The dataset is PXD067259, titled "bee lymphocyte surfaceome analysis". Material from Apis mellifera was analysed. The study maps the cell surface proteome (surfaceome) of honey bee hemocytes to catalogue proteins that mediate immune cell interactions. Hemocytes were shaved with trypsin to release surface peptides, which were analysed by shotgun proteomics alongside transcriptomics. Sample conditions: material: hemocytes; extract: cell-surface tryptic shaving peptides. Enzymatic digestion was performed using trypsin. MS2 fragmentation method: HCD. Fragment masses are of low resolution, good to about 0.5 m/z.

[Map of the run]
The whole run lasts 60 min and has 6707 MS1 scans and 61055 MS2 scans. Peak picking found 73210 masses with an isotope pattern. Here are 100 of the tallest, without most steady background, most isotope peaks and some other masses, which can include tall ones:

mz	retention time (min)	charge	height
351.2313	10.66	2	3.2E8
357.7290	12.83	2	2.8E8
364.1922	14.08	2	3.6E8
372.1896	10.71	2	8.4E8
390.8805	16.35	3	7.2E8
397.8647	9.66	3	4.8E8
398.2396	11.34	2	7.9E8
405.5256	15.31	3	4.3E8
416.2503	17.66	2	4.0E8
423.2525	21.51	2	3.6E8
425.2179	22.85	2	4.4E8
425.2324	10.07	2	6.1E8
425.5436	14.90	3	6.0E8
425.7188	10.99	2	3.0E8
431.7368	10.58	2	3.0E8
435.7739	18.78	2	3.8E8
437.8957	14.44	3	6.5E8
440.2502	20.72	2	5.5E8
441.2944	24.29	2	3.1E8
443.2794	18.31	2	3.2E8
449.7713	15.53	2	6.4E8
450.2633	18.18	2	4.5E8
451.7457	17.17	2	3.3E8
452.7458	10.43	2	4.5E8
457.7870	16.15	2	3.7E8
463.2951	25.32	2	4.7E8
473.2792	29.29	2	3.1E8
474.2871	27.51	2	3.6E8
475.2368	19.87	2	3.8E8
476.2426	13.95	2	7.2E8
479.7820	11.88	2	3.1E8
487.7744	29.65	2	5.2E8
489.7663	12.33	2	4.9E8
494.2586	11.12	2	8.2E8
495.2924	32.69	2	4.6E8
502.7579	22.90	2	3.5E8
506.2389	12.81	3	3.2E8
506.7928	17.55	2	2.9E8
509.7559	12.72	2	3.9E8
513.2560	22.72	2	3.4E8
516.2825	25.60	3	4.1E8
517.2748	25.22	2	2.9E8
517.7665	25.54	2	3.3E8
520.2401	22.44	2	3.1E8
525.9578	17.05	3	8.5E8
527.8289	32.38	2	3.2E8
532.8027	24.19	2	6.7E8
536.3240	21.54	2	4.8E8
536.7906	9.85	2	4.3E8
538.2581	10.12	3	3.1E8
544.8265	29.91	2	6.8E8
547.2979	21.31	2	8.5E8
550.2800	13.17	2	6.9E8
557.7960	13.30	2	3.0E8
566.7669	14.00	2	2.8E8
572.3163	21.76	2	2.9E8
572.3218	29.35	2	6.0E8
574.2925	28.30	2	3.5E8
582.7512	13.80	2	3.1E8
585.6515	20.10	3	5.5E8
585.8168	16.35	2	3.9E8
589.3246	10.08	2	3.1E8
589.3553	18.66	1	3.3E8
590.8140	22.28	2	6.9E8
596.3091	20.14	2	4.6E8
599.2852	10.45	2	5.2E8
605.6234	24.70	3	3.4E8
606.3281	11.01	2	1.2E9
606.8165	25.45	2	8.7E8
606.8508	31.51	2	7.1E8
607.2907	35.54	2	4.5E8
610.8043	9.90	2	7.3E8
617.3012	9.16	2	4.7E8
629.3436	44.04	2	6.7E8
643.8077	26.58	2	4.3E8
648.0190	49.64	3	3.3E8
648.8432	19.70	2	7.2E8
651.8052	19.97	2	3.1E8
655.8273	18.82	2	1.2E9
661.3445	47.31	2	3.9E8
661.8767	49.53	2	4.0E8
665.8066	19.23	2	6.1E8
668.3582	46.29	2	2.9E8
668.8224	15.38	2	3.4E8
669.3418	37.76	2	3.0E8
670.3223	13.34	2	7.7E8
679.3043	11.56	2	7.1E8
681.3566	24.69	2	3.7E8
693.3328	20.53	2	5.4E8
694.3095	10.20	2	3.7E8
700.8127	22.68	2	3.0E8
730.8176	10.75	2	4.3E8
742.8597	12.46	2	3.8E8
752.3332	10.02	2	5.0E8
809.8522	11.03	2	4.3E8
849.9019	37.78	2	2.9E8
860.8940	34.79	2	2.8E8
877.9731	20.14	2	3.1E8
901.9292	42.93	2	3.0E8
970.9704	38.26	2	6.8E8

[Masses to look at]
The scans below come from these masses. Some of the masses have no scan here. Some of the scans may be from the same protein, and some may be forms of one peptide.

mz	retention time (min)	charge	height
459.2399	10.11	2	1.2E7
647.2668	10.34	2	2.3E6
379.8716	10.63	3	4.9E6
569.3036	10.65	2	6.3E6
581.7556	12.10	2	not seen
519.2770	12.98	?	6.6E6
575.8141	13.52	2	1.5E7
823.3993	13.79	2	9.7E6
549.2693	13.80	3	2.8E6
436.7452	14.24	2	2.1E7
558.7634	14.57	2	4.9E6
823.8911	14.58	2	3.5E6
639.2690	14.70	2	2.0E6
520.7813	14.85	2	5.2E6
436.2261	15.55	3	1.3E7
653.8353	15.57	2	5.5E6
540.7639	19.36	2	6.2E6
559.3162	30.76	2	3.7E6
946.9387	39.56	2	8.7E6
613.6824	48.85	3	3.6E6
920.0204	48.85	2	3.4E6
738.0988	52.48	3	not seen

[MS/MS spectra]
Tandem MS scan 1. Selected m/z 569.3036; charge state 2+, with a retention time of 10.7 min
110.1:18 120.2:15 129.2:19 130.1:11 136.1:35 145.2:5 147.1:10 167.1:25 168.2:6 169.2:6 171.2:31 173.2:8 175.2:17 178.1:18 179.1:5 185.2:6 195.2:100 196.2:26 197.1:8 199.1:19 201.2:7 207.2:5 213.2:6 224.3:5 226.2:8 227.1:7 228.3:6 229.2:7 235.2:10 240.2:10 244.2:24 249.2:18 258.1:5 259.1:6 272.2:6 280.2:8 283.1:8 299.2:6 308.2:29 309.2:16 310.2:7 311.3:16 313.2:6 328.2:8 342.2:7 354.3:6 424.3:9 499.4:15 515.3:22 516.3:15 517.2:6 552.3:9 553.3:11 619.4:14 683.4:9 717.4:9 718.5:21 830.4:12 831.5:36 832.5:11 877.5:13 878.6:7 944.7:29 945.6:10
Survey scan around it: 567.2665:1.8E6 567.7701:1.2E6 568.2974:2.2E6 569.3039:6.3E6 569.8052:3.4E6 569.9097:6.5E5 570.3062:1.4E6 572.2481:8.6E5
Proposed peptides:
- GHIISDSGPVR [high]
Protein: Inactive tyrosine-protein kinase 7 (LOC410685, A0A7M7GZA9)
Annotated peaks: imm(H) (110.1), a2 (167.1), y1 (175.2), b2 (195.2), y5^2+ (258.1), a3 (280.2), b3 (308.2), y3-NH3 (354.3), y5 (515.3), y7 (717.4), y8 (830.4)

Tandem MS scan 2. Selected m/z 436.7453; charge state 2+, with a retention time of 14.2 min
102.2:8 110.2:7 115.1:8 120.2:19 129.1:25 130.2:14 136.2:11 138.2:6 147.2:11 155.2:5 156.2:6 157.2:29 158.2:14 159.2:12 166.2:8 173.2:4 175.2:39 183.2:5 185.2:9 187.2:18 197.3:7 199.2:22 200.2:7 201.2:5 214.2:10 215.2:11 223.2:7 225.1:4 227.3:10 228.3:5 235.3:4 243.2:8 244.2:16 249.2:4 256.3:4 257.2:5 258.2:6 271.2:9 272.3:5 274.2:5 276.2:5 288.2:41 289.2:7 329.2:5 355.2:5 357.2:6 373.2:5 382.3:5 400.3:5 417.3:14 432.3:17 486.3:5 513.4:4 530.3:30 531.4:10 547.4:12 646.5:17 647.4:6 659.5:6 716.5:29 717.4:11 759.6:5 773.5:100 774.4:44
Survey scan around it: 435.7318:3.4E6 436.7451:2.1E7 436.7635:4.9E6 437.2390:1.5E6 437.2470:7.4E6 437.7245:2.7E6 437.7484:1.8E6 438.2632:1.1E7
Proposed peptides:
- VGGEIELR [high]
Protein: Inactive tyrosine-protein kinase 7 (LOC410685, A0A7M7GZA9)
Annotated peaks: a2 (129.1), b2 (157.2), y1 (175.2), b3 (214.2), y2-NH3 (271.2), y2 (288.2), y3-NH3 (400.3), y3 (417.3), y4-NH3 (513.4), y4 (530.3), y4 isotope (531.4), y5 (659.5), y6 (716.5), y6 isotope (717.4), y7 (773.5), y7 isotope (774.4)

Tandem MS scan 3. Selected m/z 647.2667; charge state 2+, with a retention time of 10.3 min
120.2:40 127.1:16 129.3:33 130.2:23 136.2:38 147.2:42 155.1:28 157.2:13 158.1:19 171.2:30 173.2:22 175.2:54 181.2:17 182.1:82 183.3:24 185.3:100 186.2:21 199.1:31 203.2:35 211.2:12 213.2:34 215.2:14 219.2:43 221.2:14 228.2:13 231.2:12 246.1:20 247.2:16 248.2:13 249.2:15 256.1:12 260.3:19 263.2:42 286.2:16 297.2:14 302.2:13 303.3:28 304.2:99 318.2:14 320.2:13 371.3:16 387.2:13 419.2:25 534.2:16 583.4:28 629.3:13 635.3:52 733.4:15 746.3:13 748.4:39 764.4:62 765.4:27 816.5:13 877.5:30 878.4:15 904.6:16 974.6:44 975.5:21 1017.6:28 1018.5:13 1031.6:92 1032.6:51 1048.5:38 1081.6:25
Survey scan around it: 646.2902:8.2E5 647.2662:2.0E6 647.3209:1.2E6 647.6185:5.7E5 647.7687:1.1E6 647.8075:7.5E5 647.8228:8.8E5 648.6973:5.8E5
Proposed peptides:
- DM[Oxidation]GPLETDDER [high]
Protein: Inactive tyrosine-protein kinase 7 (LOC410685, A0A7M7GZA9)
Annotated peaks: y1-H2O (157.2), y1-NH3 (158.1), y1 (175.2), b2 (263.2), b3-H2O (302.2), y2 (304.2), y5^2+ (318.2), b3 (320.2), y3 (419.2), y4 (534.2), y5 (635.3), y6 (764.4), y6 isotope (765.4), y7 (877.5), y7 isotope (878.4), y8 (974.6), y8 isotope (975.5), y9 (1031.6), y9 isotope (1032.6)

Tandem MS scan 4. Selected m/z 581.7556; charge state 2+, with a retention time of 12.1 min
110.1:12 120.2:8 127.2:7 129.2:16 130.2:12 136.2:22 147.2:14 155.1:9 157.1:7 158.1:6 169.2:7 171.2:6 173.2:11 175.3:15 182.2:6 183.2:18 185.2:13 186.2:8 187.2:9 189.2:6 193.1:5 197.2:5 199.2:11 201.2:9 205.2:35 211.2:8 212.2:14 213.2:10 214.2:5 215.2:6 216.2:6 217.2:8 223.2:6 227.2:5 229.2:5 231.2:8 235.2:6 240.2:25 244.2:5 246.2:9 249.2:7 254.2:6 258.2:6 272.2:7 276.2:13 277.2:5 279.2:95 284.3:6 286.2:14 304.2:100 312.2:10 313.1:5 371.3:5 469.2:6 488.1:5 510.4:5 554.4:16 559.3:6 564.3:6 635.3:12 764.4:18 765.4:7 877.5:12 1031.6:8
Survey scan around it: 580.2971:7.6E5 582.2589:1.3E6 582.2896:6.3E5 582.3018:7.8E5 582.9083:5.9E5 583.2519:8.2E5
Compared with scan 3, the neutral mass is about 131.02 Da lighter. Shared peaks include that scan's y1, y2, y5, y6, y7 and y9. Moved by the same mass: scan 3's b3 to 189.2 (b2 here).
Proposed peptides:
- MGPLETDDER [high]
Protein: Inactive tyrosine-protein kinase 7 (LOC410685, A0A7M7GZA9)
Annotated peaks: y1-H2O (157.1), b2-H2O (171.2), y1 (175.3), b2 (189.2), a3 (258.2), b3 (286.2), y2 (304.2), a4 (371.3), b5-H2O (510.4), y5 (635.3), y6 (764.4), y6 isotope (765.4), y7 (877.5), y9 (1031.6)

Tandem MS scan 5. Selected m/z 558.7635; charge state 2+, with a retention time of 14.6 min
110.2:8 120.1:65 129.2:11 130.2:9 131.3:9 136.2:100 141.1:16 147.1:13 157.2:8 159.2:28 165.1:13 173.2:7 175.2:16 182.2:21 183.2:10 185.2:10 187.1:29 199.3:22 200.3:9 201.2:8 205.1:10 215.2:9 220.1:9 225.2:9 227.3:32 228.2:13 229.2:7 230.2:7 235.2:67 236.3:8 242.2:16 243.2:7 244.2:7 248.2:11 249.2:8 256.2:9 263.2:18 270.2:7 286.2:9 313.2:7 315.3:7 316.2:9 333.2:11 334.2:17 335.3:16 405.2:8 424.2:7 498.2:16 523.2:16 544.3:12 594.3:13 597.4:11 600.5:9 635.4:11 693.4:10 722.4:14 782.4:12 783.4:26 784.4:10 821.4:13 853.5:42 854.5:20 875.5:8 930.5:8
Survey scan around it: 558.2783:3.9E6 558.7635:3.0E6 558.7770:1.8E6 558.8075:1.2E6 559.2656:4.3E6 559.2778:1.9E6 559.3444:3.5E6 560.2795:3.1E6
Proposed peptides:
- GEFGEVYSTK [high]
Protein: Inactive tyrosine-protein kinase 7 (LOC410685, A0A7M7GZA9)
Annotated peaks: imm(F) (120.1), y1-H2O (129.2), imm(Y) (136.2), y1 (147.1), a2 (159.2), b2 (187.1), y2 (248.2), b3-H2O (316.2), b3 (334.2), y3 (335.3), y4 (498.2), y5 (597.4), b7 (782.4), y7 (783.4), y7 isotope (784.4), y8 (930.5)

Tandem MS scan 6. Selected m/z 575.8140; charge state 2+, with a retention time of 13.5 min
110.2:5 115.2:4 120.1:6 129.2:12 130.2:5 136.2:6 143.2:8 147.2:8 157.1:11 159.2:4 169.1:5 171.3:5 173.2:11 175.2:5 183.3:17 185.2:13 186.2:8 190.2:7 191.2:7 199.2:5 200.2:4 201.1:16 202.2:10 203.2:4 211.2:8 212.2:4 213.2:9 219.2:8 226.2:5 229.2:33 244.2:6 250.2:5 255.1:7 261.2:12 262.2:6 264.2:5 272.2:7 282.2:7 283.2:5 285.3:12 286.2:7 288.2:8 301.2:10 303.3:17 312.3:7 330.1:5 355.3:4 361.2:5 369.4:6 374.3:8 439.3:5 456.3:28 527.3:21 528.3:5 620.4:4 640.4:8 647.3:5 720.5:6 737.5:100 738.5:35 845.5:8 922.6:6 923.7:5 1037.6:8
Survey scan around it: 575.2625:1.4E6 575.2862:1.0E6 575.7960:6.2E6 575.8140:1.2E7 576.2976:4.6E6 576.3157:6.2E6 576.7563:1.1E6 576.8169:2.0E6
Proposed peptides:
- IDGQPLAPSPR [high]
Protein: Inactive tyrosine-protein kinase 7 (LOC410685, A0A7M7GZA9)
Annotated peaks: y1-H2O (157.1), y1 (175.2), a2 (201.1), b2-H2O (211.2), b2 (229.2), y5^2+ (264.2), y2 (272.2), b3 (286.2), y7^2+ (369.4), y4-NH3 (439.3), y4 (456.3), y5 (527.3), y5 isotope (528.3), y6 (640.4), y7-NH3 (720.5), y7 (737.5), y7 isotope (738.5), y9 (922.6), y10 (1037.6)

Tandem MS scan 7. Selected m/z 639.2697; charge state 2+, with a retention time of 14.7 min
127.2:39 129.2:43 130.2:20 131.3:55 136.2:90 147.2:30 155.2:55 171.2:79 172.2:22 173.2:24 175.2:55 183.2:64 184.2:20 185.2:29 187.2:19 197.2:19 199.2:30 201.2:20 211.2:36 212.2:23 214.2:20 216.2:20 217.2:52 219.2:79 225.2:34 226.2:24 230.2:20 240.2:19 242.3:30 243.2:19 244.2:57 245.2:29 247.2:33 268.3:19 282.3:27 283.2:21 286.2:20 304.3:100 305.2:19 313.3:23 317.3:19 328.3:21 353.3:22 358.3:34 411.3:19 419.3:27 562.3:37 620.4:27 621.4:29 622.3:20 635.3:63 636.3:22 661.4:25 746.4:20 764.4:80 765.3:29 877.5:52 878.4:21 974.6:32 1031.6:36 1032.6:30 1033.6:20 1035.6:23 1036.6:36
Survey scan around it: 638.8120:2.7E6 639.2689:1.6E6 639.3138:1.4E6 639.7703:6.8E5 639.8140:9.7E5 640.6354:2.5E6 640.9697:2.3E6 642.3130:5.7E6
Compared with scan 3, the neutral mass is about 15.99 Da lighter. Shared peaks include that scan's y1, y2, y3, y5, y6, y7, y8 and y9. Moved by the same mass: that scan's b2 to 247.2.
Proposed peptides:
- DMGPLETDDER [high]
Protein: Inactive tyrosine-protein kinase 7 (LOC410685, A0A7M7GZA9)
Annotated peaks: y1 (175.2), a2 (219.2), b2 (247.2), y2-H2O or b3-H2O (286.2), y2 (304.3), y3 (419.3), y5 (635.3), y5 isotope (636.3), y6-H2O (746.4), y6 (764.4), y6 isotope (765.3), y7 (877.5), y7 isotope (878.4), y8 (974.6), y9 (1031.6), y9 isotope (1032.6)

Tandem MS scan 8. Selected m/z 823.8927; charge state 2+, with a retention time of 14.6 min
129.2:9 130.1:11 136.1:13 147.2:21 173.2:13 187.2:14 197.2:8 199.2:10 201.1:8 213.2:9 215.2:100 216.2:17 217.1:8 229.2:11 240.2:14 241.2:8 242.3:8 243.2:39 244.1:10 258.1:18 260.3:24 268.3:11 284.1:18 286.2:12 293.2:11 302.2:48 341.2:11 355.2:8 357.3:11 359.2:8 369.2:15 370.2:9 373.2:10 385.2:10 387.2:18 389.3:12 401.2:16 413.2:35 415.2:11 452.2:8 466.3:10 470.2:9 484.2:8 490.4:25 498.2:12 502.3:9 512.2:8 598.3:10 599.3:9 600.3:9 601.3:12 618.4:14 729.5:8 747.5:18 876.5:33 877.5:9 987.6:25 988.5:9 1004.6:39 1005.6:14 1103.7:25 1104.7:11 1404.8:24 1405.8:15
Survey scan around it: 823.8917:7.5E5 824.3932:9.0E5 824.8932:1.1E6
Proposed peptides:
- LEN[Deamidated]GEVQEEQTELK [fairly high]
Protein: Inactive tyrosine-protein kinase 7 (LOC410685, A0A7M7GZA9)
Annotated peaks: y1-H2O (129.2), y1 (147.2), a2 (215.2), b2 (243.2), y2 (260.3), b3-NH3 (341.2), a4 (387.2), y3 (389.3), b4 (415.2), y4 (490.4), y5 (618.4), y6-H2O (729.5), y6 (747.5), y7 (876.5), y7 isotope (877.5), y8-NH3 (987.6), y8-NH3 isotope (988.5), y8 (1004.6), y8 isotope (1005.6), y9 (1103.7), y9 isotope (1104.7), y12 (1404.8), y12 isotope (1405.8)

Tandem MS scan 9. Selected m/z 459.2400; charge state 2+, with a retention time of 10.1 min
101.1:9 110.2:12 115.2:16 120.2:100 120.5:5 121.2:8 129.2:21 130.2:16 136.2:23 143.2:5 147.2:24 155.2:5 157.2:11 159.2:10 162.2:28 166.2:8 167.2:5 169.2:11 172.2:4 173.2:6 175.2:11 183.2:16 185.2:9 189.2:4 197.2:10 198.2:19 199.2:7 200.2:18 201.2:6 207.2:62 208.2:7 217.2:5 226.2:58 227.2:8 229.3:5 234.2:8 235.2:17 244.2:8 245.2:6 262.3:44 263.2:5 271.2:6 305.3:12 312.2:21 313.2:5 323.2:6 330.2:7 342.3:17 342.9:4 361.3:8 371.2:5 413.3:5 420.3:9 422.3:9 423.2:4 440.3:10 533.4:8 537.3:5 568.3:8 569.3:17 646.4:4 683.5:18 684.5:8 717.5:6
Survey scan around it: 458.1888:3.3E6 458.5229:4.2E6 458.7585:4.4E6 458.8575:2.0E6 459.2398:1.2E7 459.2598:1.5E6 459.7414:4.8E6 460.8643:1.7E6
Proposed peptides:
- FSPQPVDK [fairly high]
Protein: Inactive tyrosine-protein kinase 7 (LOC410685, A0A7M7GZA9)
Annotated peaks: y1-H2O (129.2), y1 (147.2), a2 (207.2), b2-H2O (217.2), b2 (235.2), y2-H2O (244.2), y2 (262.3), y6^2+ (342.3), y3 (361.3), y4-H2O (440.3), y6 (683.5), y6 isotope (684.5)

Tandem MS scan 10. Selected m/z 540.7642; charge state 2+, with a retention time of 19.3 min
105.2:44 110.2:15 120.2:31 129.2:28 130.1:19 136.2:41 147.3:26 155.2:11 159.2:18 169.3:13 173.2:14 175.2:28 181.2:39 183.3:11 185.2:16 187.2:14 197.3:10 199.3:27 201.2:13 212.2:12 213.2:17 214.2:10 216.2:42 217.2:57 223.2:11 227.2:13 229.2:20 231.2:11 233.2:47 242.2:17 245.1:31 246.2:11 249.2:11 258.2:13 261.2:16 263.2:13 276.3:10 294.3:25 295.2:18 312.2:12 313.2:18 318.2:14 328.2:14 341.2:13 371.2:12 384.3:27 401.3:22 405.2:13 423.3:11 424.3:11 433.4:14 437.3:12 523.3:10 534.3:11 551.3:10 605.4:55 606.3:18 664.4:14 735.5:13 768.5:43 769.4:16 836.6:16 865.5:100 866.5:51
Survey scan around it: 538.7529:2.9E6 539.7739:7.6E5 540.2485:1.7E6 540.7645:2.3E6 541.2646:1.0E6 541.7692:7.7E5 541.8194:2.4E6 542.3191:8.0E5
Proposed peptides:
- DETALQEFK [high]
Protein: Inactive tyrosine-protein kinase 7 (LOC410685, A0A7M7GZA9)
Annotated peaks: imm(F) (120.2), y1-H2O (129.2), y1 (147.3), a2 (217.2), b2-H2O (227.2), b2 (245.1), y2-H2O or y4^2+ (276.3), y2 (294.3), a3 (318.2), b3-H2O (328.2), y3 (423.3), y4-NH3 (534.3), y4 (551.3), y5 (664.4), y6 (735.5), y7 (836.6)

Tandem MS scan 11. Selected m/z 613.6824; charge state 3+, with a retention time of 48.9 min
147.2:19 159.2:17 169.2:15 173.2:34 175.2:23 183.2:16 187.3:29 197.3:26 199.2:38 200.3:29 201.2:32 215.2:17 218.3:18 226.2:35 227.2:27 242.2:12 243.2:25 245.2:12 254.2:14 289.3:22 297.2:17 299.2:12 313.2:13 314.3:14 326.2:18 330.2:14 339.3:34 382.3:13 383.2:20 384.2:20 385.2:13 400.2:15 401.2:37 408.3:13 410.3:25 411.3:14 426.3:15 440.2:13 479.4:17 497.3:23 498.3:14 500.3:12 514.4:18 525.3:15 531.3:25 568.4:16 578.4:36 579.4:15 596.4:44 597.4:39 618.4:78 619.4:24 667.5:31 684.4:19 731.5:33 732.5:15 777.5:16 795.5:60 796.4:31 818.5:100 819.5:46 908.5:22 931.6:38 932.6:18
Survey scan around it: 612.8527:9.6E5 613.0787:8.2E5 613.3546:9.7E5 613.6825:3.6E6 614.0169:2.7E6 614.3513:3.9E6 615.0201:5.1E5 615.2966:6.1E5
Proposed peptides:
- APQLSVAQILSLSNQAAK [high]
Protein: Inactive tyrosine-protein kinase 7 (LOC410685, A0A7M7GZA9)
Annotated peaks: y1 (147.2), b2 (169.2), y2 (218.3), y3 (289.3), b3 (297.2), a4 (382.3), y4-NH3 (400.2), b4 (410.3), b5-H2O (479.4), b5 (497.3), y5 (531.3), a6 (568.4), b6 (596.4), y6 (618.4), y6 isotope (619.4), b7 (667.5), y7 (731.5), y7 isotope (732.5), b8-H2O (777.5), b8 (795.5), b8 isotope (796.4), y8 (818.5), y8 isotope (819.5), b9 (908.5), y9 (931.6), y9 isotope (932.6)

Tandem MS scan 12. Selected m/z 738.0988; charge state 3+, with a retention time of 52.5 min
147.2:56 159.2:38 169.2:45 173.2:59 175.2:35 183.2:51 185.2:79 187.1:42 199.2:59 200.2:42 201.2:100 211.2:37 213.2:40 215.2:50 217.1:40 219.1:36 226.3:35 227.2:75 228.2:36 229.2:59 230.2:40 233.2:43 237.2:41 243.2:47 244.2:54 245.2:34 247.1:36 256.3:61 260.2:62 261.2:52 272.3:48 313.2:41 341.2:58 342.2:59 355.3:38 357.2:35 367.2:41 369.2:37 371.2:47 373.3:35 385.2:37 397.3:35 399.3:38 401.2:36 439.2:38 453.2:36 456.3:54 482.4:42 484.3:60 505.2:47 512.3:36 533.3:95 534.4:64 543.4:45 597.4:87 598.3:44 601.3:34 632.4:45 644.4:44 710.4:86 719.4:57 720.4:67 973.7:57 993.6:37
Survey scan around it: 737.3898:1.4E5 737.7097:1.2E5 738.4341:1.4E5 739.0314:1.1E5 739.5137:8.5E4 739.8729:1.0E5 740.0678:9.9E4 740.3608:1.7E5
Proposed peptides:
- DPTGIIIPSVFVSEITGLIIK [high]
Protein: RING-type E3 ubiquitin transferase (408283, A0A7M7MPH1)
Annotated peaks: y1 (147.2), a2 (185.2), b2 (213.2), y2 (260.2), b4 (371.2), y3 (373.3), b5 (484.3), y5 (543.4), b6 (597.4), b6 isotope (598.3), y6 (644.4), b7 (710.4), y9 (973.7), b10 (993.6)

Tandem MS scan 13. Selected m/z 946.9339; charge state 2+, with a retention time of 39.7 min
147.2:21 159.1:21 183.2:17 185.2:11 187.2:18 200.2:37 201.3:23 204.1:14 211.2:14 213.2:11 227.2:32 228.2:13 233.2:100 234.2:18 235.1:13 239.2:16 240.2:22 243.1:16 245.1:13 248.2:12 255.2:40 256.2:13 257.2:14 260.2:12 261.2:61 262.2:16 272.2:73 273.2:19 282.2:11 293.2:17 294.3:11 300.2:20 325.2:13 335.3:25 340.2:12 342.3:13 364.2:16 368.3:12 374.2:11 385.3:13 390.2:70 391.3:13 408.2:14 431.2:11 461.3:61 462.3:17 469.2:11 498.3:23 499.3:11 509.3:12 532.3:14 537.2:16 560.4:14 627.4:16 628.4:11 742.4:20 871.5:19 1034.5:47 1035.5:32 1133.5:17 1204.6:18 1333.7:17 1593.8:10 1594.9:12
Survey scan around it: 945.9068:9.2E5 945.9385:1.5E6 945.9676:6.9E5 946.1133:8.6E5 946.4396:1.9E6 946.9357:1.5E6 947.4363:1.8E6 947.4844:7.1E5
Proposed peptides:
- WLPYEAVYEDEYSTK [high]
Protein: Inactive tyrosine-protein kinase 7 (LOC410685, A0A7M7GZA9)
Annotated peaks: y1 (147.2), y2 (248.2), a2 (272.2), b2-H2O (282.2), b2 (300.2), y3 (335.3), y4 (498.3), a4 (532.3), b4 (560.4), y5 (627.4), y6 or b6-H2O (742.4), y7 (871.5), y8 (1034.5), y8 isotope (1035.5), y9 (1133.5), y10 (1204.6), y11 (1333.7), y13 (1593.8), y13 isotope (1594.9)

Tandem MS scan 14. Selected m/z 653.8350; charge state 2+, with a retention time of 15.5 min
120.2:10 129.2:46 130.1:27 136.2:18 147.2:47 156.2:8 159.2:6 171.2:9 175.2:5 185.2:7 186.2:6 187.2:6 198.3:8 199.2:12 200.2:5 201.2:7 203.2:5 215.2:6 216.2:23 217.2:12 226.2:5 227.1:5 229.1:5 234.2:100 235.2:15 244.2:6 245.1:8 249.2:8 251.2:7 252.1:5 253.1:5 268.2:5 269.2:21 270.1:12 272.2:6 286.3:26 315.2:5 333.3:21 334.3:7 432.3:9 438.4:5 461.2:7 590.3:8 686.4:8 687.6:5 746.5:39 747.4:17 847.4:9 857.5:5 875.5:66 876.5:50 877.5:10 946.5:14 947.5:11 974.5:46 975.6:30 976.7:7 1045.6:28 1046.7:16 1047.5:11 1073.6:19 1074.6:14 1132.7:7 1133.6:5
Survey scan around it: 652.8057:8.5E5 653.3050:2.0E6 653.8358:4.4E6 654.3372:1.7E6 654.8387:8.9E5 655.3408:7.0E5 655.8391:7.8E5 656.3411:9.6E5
Proposed peptides:
- ERPTFDEVVSK [high]
Protein: Inactive tyrosine-protein kinase 7 (LOC410685, A0A7M7GZA9)
Annotated peaks: imm(F) (120.2), y1-H2O (129.2), y1 (147.2), y2-H2O (216.2), y2 (234.2), b2-H2O (268.2), b2-NH3 (269.2), b2 (286.3), y3 (333.3), y4 (432.3), b6 (746.5), b6 isotope (747.4), b7-H2O (857.5), b7 (875.5), a8 (946.5), b8 (974.5), b8 isotope (975.6), a9 (1045.6), b9 (1073.6), b9 isotope (1074.6), a10 (1132.7)

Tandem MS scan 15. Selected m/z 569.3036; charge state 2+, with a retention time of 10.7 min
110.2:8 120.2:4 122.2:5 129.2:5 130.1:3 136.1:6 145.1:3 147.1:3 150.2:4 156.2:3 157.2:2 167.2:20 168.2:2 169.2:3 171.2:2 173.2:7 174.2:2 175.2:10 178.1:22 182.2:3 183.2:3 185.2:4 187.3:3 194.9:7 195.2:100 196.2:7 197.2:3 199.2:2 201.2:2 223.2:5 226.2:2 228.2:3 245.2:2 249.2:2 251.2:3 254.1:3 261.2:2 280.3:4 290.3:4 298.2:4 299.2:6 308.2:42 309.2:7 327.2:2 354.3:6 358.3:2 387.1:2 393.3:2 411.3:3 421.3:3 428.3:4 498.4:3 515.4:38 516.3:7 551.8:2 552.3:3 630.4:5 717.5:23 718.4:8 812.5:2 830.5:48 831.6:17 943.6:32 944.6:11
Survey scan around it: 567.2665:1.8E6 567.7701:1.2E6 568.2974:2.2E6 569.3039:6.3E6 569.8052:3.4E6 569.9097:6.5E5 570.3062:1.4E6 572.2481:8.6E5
Same precursor as scan 1 and at about the same time. The peaks in common include scan 1's b2, b3, y1, y5, y7 and y8.
Proposed peptides:
- GHIISDSGPVR [high]
Protein: Inactive tyrosine-protein kinase 7 (LOC410685, A0A7M7GZA9)
Annotated peaks: imm(H) (110.2), a2 (167.2), y1 (175.2), b2-NH3 (178.1), b2 (195.2), a3 (280.3), b3-H2O (290.3), b3 (308.2), y3-NH3 (354.3), a4 (393.3), b4 (421.3), y4 (428.3), y5-NH3 (498.4), y5 (515.4), y5 isotope (516.3), y6 (630.4), y7 (717.5), y7 isotope (718.4), y8-H2O (812.5), y8 (830.5), y8 isotope (831.6), y9 (943.6), y9 isotope (944.6)

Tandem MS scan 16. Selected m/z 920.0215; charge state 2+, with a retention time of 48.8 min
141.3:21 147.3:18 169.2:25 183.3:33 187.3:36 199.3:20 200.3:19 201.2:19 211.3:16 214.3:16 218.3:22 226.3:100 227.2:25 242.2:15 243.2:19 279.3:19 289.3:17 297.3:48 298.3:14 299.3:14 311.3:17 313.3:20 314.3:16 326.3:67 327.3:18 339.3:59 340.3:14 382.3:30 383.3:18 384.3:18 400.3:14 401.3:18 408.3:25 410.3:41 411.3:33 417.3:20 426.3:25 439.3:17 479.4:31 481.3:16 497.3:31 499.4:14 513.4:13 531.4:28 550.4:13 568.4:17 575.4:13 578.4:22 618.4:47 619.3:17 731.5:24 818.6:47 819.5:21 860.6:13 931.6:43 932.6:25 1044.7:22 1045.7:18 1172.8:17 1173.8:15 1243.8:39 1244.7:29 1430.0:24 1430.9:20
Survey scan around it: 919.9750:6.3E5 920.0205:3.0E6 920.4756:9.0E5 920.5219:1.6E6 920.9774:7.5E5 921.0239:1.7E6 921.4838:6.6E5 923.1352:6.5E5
The same neutral mass as scan 11, in a different charge state and at about the same time. Shared peaks include that scan's y1, y2, y3, y5, y6, y7, y8 and y9.
Proposed peptides:
- APQLSVAQILSLSNQAAK [high]
Protein: Inactive tyrosine-protein kinase 7 (LOC410685, A0A7M7GZA9)
Annotated peaks: a2 (141.3), y1 (147.3), b2 (169.2), y2 (218.3), b3-H2O (279.3), y3 (289.3), b3 (297.3), a4 (382.3), y4-NH3 (400.3), b4 (410.3), y4 (417.3), b5-H2O (479.4), b5 (497.3), y5-H2O (513.4), y5 (531.4), a6 (568.4), b6-H2O (578.4), y6 (618.4), y6 isotope (619.3), y7 (731.5), y8 (818.6), y8 isotope (819.5), y9 (931.6), y9 isotope (932.6), y10 (1044.7), y10 isotope (1045.7), y11 (1172.8), y11 isotope (1173.8), y12 (1243.8), y12 isotope (1244.7), y14 (1430.0), y14 isotope (1430.9)

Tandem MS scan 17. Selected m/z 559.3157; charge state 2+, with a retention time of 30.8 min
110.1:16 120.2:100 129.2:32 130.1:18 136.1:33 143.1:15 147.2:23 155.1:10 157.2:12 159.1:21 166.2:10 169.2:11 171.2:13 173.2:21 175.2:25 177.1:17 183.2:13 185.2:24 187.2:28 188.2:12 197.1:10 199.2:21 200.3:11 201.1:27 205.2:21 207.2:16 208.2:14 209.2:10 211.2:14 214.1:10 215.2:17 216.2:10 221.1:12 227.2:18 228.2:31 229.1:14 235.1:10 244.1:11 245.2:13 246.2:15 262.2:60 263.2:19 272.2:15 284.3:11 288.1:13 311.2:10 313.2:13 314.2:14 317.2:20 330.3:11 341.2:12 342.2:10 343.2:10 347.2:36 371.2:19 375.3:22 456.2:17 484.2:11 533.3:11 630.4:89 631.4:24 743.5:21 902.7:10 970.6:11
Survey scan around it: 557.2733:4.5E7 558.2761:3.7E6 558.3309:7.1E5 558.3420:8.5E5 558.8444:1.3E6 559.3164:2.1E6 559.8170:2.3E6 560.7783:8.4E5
Proposed peptides:
- FGGLIPSEGIK [high]
Protein: RING-type E3 ubiquitin transferase (408283, A0A7M7MPH1)
Annotated peaks: y1-H2O (129.2), y1 (147.2), a2 (177.1), b2-H2O (187.2), b2 (205.2), b3-H2O (244.1), b3 (262.2), y3 (317.2), a4 (347.2), b4 (375.3), y5 (533.3), y6 (630.4), y6 isotope (631.4), y7 (743.5), y10 (970.6)

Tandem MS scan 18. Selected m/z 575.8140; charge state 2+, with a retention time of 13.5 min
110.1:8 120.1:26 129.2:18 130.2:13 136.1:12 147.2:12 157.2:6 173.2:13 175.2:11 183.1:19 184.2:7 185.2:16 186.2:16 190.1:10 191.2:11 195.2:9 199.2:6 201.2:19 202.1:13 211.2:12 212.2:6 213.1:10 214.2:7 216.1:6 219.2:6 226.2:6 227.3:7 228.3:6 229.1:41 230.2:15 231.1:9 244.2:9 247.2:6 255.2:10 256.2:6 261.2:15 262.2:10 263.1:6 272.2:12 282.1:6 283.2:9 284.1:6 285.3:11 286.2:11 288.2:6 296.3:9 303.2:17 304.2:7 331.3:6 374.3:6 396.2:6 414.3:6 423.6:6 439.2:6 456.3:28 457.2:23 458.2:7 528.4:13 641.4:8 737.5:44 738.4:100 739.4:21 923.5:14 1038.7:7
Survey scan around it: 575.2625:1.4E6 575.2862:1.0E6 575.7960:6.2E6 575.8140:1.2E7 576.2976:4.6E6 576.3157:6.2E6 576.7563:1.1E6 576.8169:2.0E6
The same precursor as scan 6 and at about the same time. Recurring here: scan 6's b2, b3, y1, y2, y4 and y7.
Proposed peptides:
- IDGQPLAPSPR [high]
Protein: Inactive tyrosine-protein kinase 7 (LOC410685, A0A7M7GZA9)
Annotated peaks: y1-H2O (157.2), y1 (175.2), a2 (201.2), b2-H2O (211.2), b2 (229.1), y2-NH3 or y5-H2O^2+ (255.2), y2 (272.2), b3 (286.2), b4-H2O (396.2), b4 (414.3), y4 (456.3), y7 (737.5)

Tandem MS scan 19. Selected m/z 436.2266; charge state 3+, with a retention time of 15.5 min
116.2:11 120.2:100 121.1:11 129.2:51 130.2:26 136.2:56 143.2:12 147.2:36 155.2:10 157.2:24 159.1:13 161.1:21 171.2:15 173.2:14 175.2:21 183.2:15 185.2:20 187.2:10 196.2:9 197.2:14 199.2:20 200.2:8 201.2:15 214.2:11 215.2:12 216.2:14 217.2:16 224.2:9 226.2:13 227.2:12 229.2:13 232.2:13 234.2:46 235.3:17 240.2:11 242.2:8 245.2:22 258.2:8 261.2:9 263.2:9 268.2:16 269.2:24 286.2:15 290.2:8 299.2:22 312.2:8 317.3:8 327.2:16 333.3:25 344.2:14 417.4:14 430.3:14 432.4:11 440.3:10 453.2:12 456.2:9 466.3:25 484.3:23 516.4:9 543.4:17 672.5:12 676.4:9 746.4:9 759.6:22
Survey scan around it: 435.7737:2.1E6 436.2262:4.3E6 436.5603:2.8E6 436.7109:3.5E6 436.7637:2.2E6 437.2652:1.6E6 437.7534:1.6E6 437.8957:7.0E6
Same neutral mass as scan 14, at another charge and at about the same time. The peaks in common include scan 14's b2, b6, y1, y2, y3 and y4.
Proposed peptides:
- ERPTFDEVVSK [high]
Protein: Inactive tyrosine-protein kinase 7 (LOC410685, A0A7M7GZA9)
Annotated peaks: imm(F) (120.2), y1-H2O (129.2), y1 (147.2), y2 (234.2), a2 (258.2), b2-H2O (268.2), b2-NH3 (269.2), b2 (286.2), y3 (333.3), y4 (432.4), b4-H2O (466.3), b4 (484.3), y6 (676.4), b6 (746.4)

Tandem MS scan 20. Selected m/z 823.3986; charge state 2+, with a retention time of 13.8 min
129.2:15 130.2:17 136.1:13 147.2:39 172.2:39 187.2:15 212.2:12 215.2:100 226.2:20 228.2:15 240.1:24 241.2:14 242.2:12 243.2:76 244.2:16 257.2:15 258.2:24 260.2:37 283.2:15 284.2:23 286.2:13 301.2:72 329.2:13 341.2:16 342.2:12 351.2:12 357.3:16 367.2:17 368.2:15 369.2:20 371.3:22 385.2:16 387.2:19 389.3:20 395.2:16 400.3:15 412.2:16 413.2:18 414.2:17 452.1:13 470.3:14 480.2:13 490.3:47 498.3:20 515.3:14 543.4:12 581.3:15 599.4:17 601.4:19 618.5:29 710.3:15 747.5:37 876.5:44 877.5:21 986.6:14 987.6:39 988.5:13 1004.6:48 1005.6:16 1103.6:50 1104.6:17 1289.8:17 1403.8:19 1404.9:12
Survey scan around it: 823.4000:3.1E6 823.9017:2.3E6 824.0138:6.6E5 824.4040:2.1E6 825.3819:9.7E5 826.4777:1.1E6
Compared with scan 8, this peptide measures about 0.99 Da lighter. Recurring here: scan 8's y2, y3, y4, y5, y6, y7, y8 and y9.
Proposed peptides:
- LENGEVQEEQTELK [high]
Protein: Inactive tyrosine-protein kinase 7 (LOC410685, A0A7M7GZA9)
Annotated peaks: y1-H2O (129.2), y1-NH3 (130.2), y1 (147.2), a2 (215.2), b2 (243.2), y2 (260.2), a3 (329.2), b3 (357.3), y3-H2O (371.3), y3 (389.3), b4 (414.2), y4 (490.3), a5 (515.3), b5 (543.4), y5-NH3 (601.4), y5 (618.5), y6 (747.5), y7 (876.5), y7 isotope (877.5), y8-H2O (986.6), y8-NH3 (987.6), y8-NH3 isotope (988.5), y8 (1004.6), y8 isotope (1005.6), y9 (1103.6), y9 isotope (1104.6), y11 (1289.8), y12 (1403.8), y12 isotope (1404.9)

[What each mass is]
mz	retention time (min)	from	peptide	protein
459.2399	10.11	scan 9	FSPQPVDK	Inactive tyrosine-protein kinase 7 (A0A7M7GZA9)
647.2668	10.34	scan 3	DM[Oxidation]GPLETDDER	Inactive tyrosine-protein kinase 7 (A0A7M7GZA9)
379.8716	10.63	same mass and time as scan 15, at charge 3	GHIISDSGPVR	Inactive tyrosine-protein kinase 7 (A0A7M7GZA9)
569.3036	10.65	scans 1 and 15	GHIISDSGPVR	Inactive tyrosine-protein kinase 7 (A0A7M7GZA9)
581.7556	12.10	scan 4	MGPLETDDER	Inactive tyrosine-protein kinase 7 (A0A7M7GZA9)
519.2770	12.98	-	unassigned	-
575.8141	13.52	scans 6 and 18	IDGQPLAPSPR	Inactive tyrosine-protein kinase 7 (A0A7M7GZA9)
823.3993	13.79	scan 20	LENGEVQEEQTELK	Inactive tyrosine-protein kinase 7 (A0A7M7GZA9)
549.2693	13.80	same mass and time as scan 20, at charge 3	LENGEVQEEQTELK	Inactive tyrosine-protein kinase 7 (A0A7M7GZA9)
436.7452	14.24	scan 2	VGGEIELR	Inactive tyrosine-protein kinase 7 (A0A7M7GZA9)
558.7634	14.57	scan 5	GEFGEVYSTK	Inactive tyrosine-protein kinase 7 (A0A7M7GZA9)
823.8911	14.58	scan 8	LEN[Deamidated]GEVQEEQTELK	Inactive tyrosine-protein kinase 7 (A0A7M7GZA9)
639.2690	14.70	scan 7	DMGPLETDDER	Inactive tyrosine-protein kinase 7 (A0A7M7GZA9)
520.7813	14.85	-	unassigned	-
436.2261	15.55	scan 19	ERPTFDEVVSK	Inactive tyrosine-protein kinase 7 (A0A7M7GZA9)
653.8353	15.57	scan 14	ERPTFDEVVSK	Inactive tyrosine-protein kinase 7 (A0A7M7GZA9)
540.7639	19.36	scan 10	DETALQEFK	Inactive tyrosine-protein kinase 7 (A0A7M7GZA9)
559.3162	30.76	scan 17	FGGLIPSEGIK	RING-type E3 ubiquitin transferase (A0A7M7MPH1)
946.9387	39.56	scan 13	WLPYEAVYEDEYSTK	Inactive tyrosine-protein kinase 7 (A0A7M7GZA9)
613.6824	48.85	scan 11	APQLSVAQILSLSNQAAK	Inactive tyrosine-protein kinase 7 (A0A7M7GZA9)
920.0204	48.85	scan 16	APQLSVAQILSLSNQAAK	Inactive tyrosine-protein kinase 7 (A0A7M7GZA9)
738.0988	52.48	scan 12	DPTGIIIPSVFVSEITGLIIK	RING-type E3 ubiquitin transferase (A0A7M7MPH1)

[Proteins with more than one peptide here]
- Scans 1, 2, 3, 4, 5, 6, 7, 8, 9, 10, 11, 13, 14, 15, 16, 18, 19 and 20: 12 peptides of Inactive tyrosine-protein kinase 7 (LOC410685, A0A7M7GZA9). These scans cover residues 60-70, 135-142, 250-260, 350-360, 505-512, 746-759, 824-833, 854-862, 925-942, 998-1012 and 1076-1086 of its 1096 residues.
- Scans 12 and 17: 2 peptides of RING-type E3 ubiquitin transferase (408283, A0A7M7MPH1). These scans cover residues 50-60 and 131-151 of its 448 residues.